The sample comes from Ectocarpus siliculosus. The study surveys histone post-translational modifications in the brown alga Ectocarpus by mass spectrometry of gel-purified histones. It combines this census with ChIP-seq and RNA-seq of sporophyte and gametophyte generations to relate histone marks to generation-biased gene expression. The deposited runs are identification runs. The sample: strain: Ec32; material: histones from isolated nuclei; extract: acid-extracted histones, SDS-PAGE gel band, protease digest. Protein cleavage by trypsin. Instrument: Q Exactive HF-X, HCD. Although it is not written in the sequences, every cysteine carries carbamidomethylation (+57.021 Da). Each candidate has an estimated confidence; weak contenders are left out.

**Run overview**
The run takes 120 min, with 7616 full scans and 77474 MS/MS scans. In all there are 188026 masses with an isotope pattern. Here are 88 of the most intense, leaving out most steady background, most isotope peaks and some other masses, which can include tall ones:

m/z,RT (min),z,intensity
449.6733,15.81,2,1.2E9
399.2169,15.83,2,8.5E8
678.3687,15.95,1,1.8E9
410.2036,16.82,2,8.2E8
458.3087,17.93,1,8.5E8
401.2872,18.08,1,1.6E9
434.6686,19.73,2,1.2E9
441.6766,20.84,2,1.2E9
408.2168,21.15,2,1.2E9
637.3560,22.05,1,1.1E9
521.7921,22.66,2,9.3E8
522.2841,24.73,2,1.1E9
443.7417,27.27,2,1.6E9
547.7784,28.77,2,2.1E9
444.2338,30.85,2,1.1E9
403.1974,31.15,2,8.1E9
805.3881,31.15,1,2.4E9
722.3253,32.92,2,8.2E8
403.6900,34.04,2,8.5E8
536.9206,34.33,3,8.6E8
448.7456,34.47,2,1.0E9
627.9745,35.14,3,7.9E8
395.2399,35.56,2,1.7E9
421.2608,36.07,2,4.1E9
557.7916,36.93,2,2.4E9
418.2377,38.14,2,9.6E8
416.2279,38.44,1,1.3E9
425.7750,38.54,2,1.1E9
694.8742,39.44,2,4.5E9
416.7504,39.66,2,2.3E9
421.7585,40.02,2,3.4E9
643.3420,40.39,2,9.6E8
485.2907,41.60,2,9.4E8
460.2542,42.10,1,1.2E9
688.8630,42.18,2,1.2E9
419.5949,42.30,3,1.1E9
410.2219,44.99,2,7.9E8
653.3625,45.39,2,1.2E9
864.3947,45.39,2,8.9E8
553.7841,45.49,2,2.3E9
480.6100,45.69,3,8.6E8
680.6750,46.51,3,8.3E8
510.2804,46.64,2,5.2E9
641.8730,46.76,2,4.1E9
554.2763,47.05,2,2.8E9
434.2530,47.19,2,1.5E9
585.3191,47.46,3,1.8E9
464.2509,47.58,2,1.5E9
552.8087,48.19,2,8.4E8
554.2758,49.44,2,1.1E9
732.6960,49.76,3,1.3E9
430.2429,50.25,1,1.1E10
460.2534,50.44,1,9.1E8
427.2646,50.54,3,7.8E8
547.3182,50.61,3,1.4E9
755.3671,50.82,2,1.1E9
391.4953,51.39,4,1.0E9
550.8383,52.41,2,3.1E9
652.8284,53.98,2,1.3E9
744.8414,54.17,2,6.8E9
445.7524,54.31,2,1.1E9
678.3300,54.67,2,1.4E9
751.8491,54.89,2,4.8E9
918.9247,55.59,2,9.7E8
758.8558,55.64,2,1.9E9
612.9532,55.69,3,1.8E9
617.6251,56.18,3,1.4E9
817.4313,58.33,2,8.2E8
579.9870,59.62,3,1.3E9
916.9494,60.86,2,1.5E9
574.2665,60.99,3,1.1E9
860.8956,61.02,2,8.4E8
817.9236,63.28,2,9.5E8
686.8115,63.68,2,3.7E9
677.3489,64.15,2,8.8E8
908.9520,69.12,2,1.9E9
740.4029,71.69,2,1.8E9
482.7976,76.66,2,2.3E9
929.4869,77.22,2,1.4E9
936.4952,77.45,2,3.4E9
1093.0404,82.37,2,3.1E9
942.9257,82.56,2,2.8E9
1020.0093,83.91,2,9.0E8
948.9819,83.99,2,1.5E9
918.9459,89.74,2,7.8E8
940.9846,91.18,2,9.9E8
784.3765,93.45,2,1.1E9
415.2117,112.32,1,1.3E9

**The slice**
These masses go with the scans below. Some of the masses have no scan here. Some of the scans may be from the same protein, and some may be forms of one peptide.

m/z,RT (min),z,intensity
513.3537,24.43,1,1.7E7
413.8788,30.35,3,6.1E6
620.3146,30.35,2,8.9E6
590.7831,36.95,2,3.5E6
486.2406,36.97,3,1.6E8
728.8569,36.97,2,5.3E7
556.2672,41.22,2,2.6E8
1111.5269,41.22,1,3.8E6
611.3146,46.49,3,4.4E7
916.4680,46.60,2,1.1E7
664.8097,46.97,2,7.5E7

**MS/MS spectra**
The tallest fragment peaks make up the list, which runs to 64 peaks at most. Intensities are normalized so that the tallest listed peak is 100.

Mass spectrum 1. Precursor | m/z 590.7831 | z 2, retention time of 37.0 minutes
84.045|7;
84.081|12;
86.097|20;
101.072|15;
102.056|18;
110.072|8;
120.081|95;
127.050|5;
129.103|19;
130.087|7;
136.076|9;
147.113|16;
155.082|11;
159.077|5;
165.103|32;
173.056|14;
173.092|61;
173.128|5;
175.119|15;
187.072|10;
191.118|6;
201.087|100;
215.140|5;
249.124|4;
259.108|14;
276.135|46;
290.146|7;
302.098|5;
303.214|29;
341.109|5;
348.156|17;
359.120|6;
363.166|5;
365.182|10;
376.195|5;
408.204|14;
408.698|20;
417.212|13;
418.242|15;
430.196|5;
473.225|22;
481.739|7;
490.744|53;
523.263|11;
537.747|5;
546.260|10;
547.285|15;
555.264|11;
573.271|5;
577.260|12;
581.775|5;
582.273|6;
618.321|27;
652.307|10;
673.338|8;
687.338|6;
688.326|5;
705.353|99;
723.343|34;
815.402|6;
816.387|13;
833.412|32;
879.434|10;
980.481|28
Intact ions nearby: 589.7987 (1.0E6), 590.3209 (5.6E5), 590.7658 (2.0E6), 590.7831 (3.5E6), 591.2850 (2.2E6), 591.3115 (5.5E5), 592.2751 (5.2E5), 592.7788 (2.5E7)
Annotation:
b2	201.087
y6	705.353
imm. F	120.081
a2	173.092
y8++	490.744
int(FQ)	276.135
y7	833.412
y2	303.214
y8	980.481
y5	618.321
y7-NH3++	408.698
y1-H2O	129.103
imm. E	102.056
b3	348.156
y1	147.113
y4	547.285
y3	418.242
imm. Q	101.072
y7-H2O++	408.204
y7-NH3	816.387
y7++	417.212
imm. K-NH3	84.081
y9++	555.264
y9-H2O++	546.260
y8-H2O++	481.739
imm. E-H2O	84.045
y1-NH3	130.087
precursor-NH3++	582.273
y6-H2O	687.338
y7-H2O	815.402
y6-NH3	688.326
precursor-H2O++	581.775
int(SA)	159.077
int(FQS)	363.166
Candidate peptides:
1. AEFQSAEDRK - high, 99%
From: 14-3-3-like protein (1433:1, D7FN58)

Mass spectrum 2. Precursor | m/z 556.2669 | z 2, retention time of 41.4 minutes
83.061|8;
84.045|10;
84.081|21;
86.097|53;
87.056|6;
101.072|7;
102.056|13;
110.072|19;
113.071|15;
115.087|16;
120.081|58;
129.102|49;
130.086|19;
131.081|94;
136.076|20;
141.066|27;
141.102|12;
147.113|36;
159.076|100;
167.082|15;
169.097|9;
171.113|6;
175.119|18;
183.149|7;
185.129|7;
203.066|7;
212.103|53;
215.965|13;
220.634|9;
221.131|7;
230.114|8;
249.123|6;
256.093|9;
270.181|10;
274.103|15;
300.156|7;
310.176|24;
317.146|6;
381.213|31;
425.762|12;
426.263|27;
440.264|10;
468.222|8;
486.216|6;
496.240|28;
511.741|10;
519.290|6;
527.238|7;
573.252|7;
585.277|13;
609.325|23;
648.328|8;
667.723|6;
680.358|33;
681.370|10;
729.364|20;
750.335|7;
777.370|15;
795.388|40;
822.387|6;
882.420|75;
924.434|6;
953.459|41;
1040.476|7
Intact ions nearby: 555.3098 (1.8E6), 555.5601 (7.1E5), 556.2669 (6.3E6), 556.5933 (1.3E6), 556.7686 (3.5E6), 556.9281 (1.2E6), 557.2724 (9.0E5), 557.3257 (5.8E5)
Annotation:
b2	159.076
a2	131.081
y8	882.420
imm. L/I	86.097
b3-H2O	212.103
y1-H2O	129.102
y9	953.459
y7	795.388
y1	147.113
y6	680.358
y3	381.213
y4	496.240
b2-H2O	141.066
y2	310.176
y5	609.325
imm. K-NH3	84.081
imm. Y	136.076
y1-NH3	130.086
int(ASD)	274.103
y10-H2O++	511.741
int(ASD-H2O)	256.093
b3	230.114
int(SD)	203.066
int(DAL)	300.156
int(AL)	185.129
b4	317.146
Candidate peptides:
1. ASASDALDAYK - high, 99%
From: 14-3-3-like protein (1433:1, D7FN58)
Likely interfering peptide: APNGQEFFEETRDK [z=3] - b2 169.097, b5 468.222, y4 519.290, y5 648.328, y6 777.370

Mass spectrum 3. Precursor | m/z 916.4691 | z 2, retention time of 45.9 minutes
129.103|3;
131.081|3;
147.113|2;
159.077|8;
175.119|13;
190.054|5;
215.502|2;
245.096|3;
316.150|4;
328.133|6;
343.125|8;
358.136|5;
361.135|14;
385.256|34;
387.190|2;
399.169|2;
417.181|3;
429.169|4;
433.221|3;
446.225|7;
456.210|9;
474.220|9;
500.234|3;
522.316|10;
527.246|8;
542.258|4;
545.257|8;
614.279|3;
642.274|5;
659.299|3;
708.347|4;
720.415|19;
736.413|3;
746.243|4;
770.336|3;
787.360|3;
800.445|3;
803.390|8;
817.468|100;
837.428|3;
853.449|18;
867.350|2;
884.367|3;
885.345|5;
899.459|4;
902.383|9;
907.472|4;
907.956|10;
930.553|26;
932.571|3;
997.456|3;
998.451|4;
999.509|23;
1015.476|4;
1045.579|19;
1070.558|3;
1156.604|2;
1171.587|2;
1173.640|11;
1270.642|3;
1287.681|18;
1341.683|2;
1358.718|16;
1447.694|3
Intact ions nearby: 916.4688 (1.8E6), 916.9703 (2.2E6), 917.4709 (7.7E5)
Annotation:
y7	817.468
y3	385.256
y8	930.553
y6	720.415
y9	1045.579
y11	1287.681
y12	1358.718
b4	361.135
y1	175.119
y10	1173.640
y4	522.316
precursor-NH3++	907.956
b9	902.383
b5-H2O	456.210
b5	474.220
b4-H2O	343.125
b6	545.257
b6-H2O	527.246
b2	159.077
a5	446.225
b7-NH3	642.274
int(NQD)	358.136
precursor-H2O++	907.472
b10-NH3	998.451
int(SDL)	316.150
b10	1015.476
b14	1447.694
b8-NH3	770.336
y7-NH3	800.445
b7	659.299
a2	131.081
b8	787.360
b9-H2O	884.367
int(PPTH)	433.221
b10-H2O	997.456
y15++	837.428
y10-NH3	1156.604
y12-NH3	1341.683
int(ASDL)	387.190
Candidate peptides:
1. SASDLANQDLPPTHPIR - high, 99%
From: 14-3-3-like protein (1433:1, D7FN58)

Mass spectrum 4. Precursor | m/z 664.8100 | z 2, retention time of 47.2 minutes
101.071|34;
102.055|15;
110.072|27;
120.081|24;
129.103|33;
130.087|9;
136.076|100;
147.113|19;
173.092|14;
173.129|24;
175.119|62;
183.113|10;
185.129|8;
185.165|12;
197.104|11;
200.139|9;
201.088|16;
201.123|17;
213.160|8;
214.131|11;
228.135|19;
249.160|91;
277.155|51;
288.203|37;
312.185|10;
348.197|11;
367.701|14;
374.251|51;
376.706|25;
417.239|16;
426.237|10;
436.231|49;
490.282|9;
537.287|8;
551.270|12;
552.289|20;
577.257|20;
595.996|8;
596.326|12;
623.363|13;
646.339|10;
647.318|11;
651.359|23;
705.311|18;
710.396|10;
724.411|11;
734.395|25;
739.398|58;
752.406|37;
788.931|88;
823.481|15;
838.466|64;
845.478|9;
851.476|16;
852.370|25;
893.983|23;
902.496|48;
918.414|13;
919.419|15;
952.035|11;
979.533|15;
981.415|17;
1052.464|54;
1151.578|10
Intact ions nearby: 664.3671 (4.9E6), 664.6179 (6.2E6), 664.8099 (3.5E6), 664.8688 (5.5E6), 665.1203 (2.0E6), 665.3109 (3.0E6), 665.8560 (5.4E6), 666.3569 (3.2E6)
Annotation:
imm. Y	136.076
a2	249.160
y1	175.119
y9	1052.464
b2	277.155
imm. Q	101.071
y7	852.370
imm. F	120.081
y5	577.257
y6	705.311
y8	981.415
imm. E	102.055
b3	348.197
Candidate peptides:
1. YLAEFQSAEDR - high, 99%
From: 14-3-3-like protein (1433:1, D7FN58)
Likely interfering peptide: GRPPSGVTVQVVGIRPQSEGHVELR [z=4] - b2 214.131, y2 288.203, b6 552.289, b7 651.359, y6 710.396, b8 752.406, b9 851.476, b10 979.533, y10 1151.578

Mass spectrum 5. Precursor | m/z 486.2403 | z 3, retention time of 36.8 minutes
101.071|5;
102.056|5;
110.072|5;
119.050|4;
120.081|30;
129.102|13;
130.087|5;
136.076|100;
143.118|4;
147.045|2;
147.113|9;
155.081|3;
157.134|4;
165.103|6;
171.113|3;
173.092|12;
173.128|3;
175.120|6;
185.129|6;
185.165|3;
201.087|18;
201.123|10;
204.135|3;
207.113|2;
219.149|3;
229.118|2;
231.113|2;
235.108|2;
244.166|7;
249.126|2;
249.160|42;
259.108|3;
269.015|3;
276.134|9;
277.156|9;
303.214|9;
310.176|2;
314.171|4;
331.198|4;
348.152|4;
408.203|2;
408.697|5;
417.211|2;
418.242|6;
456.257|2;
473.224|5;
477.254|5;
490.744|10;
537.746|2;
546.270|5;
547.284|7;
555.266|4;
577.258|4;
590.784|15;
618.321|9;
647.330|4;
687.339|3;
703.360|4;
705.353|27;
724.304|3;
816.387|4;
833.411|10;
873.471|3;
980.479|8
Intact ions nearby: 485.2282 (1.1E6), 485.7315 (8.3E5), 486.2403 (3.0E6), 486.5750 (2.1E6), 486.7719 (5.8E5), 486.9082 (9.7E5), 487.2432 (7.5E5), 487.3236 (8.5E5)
Relative to scan 4, the neutral mass is about 128.09 Da heavier. Shared peaks include that scan's b2. Shifted by that mass: that scan's y1 to 303.214 (y2 here), y5 to 705.353 (y6 here), y6 to 833.411 (y7 here), y7 to 980.479 (y8 here).
Annotation:
imm. Y	136.076
a2	249.160
imm. F	120.081
y6	705.353
int(AE)	201.087
y10++	590.784
y1-H2O	129.102
int(AE-CO)	173.092
y8++	490.744
y7	833.411
int(FQ)	276.134
b2	277.156
y1	147.113
y5	618.321
y2	303.214
y8	980.479
y4	547.284
int(LA)	185.129
y3	418.242
imm. E	102.056
y1-NH3	130.087
y7-NH3++	408.697
imm. Q	101.071
int(LA-CO)	157.134
y7-NH3	816.387
y9++	555.266
y11++	647.330
int(LAE)	314.171
y6-H2O	687.339
y7-H2O++	408.203
y7++	417.211
Candidate peptides:
1. YLAEFQSAEDRK - high, 99%
From: 14-3-3-like protein (1433:1, D7FN58)

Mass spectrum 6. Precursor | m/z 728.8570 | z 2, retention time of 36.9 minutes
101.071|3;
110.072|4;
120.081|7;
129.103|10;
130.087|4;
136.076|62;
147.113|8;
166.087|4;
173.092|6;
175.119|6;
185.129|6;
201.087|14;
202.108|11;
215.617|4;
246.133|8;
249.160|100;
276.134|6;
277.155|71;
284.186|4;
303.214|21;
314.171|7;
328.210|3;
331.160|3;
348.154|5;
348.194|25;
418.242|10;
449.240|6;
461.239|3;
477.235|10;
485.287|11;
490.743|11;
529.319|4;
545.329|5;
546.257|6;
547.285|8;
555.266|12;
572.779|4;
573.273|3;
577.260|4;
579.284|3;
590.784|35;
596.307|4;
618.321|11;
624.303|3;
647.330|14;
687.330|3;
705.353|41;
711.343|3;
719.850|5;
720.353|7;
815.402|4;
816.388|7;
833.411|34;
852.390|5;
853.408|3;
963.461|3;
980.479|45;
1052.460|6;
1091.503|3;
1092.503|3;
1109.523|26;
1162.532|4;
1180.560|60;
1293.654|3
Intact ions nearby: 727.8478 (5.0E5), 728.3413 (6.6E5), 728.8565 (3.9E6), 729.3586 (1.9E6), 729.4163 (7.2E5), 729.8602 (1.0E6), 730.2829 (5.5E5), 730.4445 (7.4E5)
The same neutral mass as scan 5, at another charge and at about the same time. Recurring here: scan 5's y5, y6, y7, y8, y8++, y9++, y10++ and y11++.
Annotation:
a2	249.160
b2	277.155
imm. Y	136.076
y10	1180.560
y8	980.479
y6	705.353
y10++	590.784
y7	833.411
y9	1109.523
b3	348.194
y2	303.214
int(AE)	201.087
y11++	647.330
y9++	555.266
y8++	490.743
y5	618.321
b4	477.235
y1-H2O	129.103
y3	418.242
y4	547.285
y1	147.113
imm. F	120.081
int(LAE)	314.171
y7-NH3	816.388
precursor-H2O++ iso1	720.353
int(FQ)	276.134
int(AE-CO)	173.092
a4	449.240
y9-H2O++	546.257
int(LA)	185.129
int(AEF)	348.154
precursor-H2O++	719.850
a5	596.307
y7-H2O	815.402
y1-NH3	130.087
y8-NH3	963.461
int(LAEF)	461.239
y11	1293.654
y9-NH3	1092.503
b5	624.303
imm. Q	101.071
y9-H2O	1091.503
Candidate peptides:
1. YLAEFQSAEDRK - high, 99%
From: 14-3-3-like protein (1433:1, D7FN58)

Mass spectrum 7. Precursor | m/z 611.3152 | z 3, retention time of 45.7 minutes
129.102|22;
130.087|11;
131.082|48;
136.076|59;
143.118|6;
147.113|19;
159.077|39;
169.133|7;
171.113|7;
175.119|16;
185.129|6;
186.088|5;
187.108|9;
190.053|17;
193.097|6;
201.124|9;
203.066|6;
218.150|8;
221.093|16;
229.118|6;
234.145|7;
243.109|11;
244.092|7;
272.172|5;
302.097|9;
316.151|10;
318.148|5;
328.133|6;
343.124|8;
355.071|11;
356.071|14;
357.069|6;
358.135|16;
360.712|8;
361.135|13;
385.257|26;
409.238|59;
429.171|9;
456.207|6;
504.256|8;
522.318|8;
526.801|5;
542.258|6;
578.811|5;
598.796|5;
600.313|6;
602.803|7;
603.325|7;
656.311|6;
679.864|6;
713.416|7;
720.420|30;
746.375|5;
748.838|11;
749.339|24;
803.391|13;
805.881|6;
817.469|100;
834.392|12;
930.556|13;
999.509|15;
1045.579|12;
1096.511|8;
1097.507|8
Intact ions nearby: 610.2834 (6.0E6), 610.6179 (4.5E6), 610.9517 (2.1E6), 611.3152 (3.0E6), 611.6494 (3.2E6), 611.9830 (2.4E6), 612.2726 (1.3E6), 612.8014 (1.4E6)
The same neutral mass as scan 3, in a different charge state and at about the same time. The peaks in common include that scan's b4, y1, y3, y4, y6, y7, y8 and y9.
Annotation:
y7	817.469
y7++	409.238
a2	131.082
b2	159.077
y6	720.420
y3	385.257
int(NQD)	358.135
y1	175.119
b4	361.135
y8	930.556
y9	1045.579
int(NQ)	243.109
int(SDL)	316.151
int(DL-CO)	201.124
int(ANQD)	429.171
y6++	360.712
y4	522.318
b4-H2O	343.124
int(QD)	244.092
y12++	679.864
b5-H2O	456.207
int(SD)	203.066
int(LA)	185.129
int(DL)	229.118
y10-NH3++	578.811
int(AN)	186.088
Candidate peptides:
1. SASDLANQDLPPTHPIR - high, 99%
From: 14-3-3-like protein (1433:1, D7FN58)

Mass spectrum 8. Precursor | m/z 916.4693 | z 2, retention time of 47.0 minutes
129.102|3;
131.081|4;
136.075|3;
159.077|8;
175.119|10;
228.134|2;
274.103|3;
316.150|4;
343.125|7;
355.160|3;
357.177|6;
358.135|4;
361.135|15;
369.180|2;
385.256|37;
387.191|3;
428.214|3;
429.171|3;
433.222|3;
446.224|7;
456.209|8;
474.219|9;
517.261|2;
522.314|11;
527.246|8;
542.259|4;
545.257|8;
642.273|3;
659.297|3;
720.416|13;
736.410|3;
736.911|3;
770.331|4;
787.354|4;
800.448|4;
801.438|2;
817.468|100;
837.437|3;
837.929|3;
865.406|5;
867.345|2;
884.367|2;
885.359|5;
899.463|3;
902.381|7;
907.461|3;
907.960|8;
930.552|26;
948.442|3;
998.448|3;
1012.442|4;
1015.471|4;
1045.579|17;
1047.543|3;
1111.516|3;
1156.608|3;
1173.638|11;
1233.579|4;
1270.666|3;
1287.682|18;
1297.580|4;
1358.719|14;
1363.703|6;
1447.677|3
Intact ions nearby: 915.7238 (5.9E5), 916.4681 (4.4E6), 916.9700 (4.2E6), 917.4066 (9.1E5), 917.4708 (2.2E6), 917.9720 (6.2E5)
The same neutral mass as scan 7, at another charge. The peaks in common include that scan's b4, y1, y3, y4, y6, y7, y8 and y9.
Annotation:
y7	817.468
y3	385.256
y8	930.552
y11	1287.682
y9	1045.579
b4	361.135
y12	1358.719
y6	720.416
y10	1173.638
y4	522.314
y1	175.119
b5	474.219
b5-H2O	456.209
b2	159.077
precursor-NH3++	907.960
b6-H2O	527.246
b6	545.257
b9	902.381
a5	446.224
b4-H2O	343.125
int(QDL)	357.177
b9-NH3	885.359
y7-NH3	800.448
b8	787.354
int(NQD)	358.135
b10	1015.471
a2	131.081
b8-NH3	770.331
int(SDL)	316.150
b7-NH3	642.273
b7	659.297
b14	1447.677
b10-NH3	998.448
int(ASD)	274.103
int(ANQD)	429.171
y13++ iso1	736.911
y15++	837.437
y13++	736.410
y10-NH3	1156.608
int(PPTH)	433.222
y11-NH3	1270.666
precursor-H2O++	907.461
a6	517.261
b9-H2O	884.367
Candidate peptides:
1. SASDLANQDLPPTHPIR - high, 99%
From: 14-3-3-like protein (1433:1, D7FN58)

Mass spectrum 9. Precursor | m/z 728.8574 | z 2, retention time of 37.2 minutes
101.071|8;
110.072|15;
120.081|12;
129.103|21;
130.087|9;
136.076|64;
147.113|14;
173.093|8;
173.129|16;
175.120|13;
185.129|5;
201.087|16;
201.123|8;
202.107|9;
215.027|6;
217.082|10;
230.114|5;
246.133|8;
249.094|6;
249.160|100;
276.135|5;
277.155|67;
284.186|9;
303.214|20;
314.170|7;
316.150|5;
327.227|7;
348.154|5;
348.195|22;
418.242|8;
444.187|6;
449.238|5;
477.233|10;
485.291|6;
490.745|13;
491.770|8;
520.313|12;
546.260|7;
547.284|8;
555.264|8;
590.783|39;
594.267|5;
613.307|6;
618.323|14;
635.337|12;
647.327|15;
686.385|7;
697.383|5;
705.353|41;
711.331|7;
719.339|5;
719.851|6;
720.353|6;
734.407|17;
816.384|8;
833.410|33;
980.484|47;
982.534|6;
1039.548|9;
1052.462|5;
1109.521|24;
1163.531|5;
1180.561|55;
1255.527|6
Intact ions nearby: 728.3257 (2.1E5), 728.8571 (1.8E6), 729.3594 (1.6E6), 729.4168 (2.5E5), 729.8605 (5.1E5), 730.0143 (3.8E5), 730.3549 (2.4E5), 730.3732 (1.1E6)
Same precursor as scan 6 and at about the same time. Recurring here: scan 6's y7, y8, y8++, y9, y9++, y10, y10++ and y11++.
Annotation:
a2	249.160
b2	277.155
imm. Y	136.076
y10	1180.561
y8	980.484
y6	705.353
y10++	590.783
y7	833.410
y9	1109.521
b3	348.195
y1-H2O	129.103
y2	303.214
int(AE)	201.087
y11++	647.327
y1	147.113
y5	618.323
y8++	490.745
imm. F	120.081
b4	477.233
y1-NH3	130.087
y9++	555.264
y3	418.242
y4	547.284
imm. Q	101.071
int(AE-CO)	173.093
y7-NH3	816.384
y9-H2O++	546.260
int(LAE)	314.170
precursor-NH3++	720.353
precursor-H2O++	719.851
int(AEF)	348.154
a4	449.238
int(FQ)	276.135
y10-NH3	1163.531
int(LA)	185.129
Candidate peptides:
1. YLAEFQSAEDRK - high, 99%
From: 14-3-3-like protein (1433:1, D7FN58)

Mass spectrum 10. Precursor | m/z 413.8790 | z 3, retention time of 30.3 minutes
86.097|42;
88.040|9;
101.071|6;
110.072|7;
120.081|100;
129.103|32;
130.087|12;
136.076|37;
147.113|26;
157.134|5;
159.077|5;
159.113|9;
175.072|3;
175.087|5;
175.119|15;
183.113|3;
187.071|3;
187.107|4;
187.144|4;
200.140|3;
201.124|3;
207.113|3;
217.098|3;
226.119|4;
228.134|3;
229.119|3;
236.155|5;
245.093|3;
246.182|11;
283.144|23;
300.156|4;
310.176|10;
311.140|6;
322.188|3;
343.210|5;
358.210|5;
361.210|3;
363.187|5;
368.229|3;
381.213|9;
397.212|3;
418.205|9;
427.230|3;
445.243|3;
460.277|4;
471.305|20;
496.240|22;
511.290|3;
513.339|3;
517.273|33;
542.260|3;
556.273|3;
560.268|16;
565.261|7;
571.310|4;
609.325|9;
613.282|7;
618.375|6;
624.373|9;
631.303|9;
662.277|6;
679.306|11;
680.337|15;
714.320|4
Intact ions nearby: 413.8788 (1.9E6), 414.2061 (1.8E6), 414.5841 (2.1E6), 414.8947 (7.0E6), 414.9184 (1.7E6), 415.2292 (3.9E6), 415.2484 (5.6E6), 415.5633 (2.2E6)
Against scan 2, this peptide measures about 128.10 Da heavier. Recurring here: that scan's y1, y2, y3, y4 and y5. Shifted by that mass: that scan's b3 to 358.210 (b4 here), b4 to 445.243 (b5 here).
Annotation:
imm. L/I	86.097
imm. Y	136.076
y1-H2O	129.103
y1	147.113
y4	496.240
b6	560.268
y1-NH3	130.087
y2	310.176
b7	631.303
y3	381.213
y5	609.325
imm. D	88.040
b4	358.210
int(DAL)	300.156
b5-H2O	427.230
b5	445.243
b2-NH3	183.113
y11++	556.273
b2	200.140
b6-H2O	542.260
Candidate peptides:
1. KASASDALDAYK - high, 99%
From: 14-3-3-like protein (1433:1, D7FN58)
Likely interfering peptide: KVADPLFPARK [z=3] - y4 471.305, b5 511.290, y5 618.375, b6 624.373

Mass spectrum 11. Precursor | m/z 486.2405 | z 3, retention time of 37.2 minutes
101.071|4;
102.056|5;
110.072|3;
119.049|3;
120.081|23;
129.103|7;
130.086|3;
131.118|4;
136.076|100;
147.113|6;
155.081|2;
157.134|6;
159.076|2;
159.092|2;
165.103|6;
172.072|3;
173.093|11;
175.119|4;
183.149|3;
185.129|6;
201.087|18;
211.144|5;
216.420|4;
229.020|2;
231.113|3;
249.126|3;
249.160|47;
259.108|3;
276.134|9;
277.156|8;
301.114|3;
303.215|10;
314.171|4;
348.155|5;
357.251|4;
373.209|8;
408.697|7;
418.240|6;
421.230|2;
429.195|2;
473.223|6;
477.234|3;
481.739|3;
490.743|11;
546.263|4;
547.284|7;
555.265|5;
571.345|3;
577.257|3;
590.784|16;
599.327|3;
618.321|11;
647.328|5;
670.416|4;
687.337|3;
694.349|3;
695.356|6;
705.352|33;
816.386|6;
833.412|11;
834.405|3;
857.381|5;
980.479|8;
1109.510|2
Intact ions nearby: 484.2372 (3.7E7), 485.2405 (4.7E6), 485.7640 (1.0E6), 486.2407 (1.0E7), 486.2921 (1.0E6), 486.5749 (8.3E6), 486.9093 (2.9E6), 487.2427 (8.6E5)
The same neutral mass as scan 6, at another charge and at about the same time. Recurring here: that scan's y5, y6, y7, y8, y8++, y9++, y10++ and y11++.
Annotation:
imm. Y	136.076
a2	249.160
y6	705.352
imm. F	120.081
int(AE)	201.087
y10++	590.784
y5	618.321
y7	833.412
y8++	490.743
int(AE-CO)	173.093
y2	303.215
int(FQ)	276.134
b2	277.156
y8	980.479
y4	547.284
y7-NH3++	408.697
y1-H2O	129.103
y3	418.240
int(LA-CO)	157.134
int(LA)	185.129
y1	147.113
y7-NH3	816.386
y11++	647.328
y9++	555.265
int(AEF)	348.155
imm. E	102.056
y9-H2O++	546.263
int(LAE)	314.171
imm. Q	101.071
b4	477.234
y1-NH3	130.086
y6-H2O	687.337
y8-H2O++	481.739
int(SA)	159.076
Candidate peptides:
1. YLAEFQSAEDRK - high, 99%
From: 14-3-3-like protein (1433:1, D7FN58)
Likely interfering peptide: NGEVVDPIK [z=2] - b2 172.072, b3 301.114, y3 357.251, y5 571.345, y6 670.416

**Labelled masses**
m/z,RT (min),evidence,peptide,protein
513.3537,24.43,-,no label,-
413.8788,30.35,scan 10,KASASDALDAYK,14-3-3-like protein (D7FN58)
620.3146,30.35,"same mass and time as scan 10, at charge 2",KASASDALDAYK,14-3-3-like protein (D7FN58)
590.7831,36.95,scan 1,AEFQSAEDRK,14-3-3-like protein (D7FN58)
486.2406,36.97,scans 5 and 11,YLAEFQSAEDRK,14-3-3-like protein (D7FN58)
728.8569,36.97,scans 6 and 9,YLAEFQSAEDRK,14-3-3-like protein (D7FN58)
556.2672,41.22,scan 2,ASASDALDAYK,14-3-3-like protein (D7FN58)
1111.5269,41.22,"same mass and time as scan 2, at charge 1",ASASDALDAYK,14-3-3-like protein (D7FN58)
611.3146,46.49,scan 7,SASDLANQDLPPTHPIR,14-3-3-like protein (D7FN58)
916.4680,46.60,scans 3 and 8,SASDLANQDLPPTHPIR,14-3-3-like protein (D7FN58)
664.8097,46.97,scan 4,YLAEFQSAEDR,14-3-3-like protein (D7FN58)

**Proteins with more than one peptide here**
- Scans 1, 2, 3, 4, 5, 6, 7, 8, 9, 10 and 11: 6 peptides of 14-3-3-like protein (1433:1, D7FN58). These scans cover residues 128-167 of its 250 residues.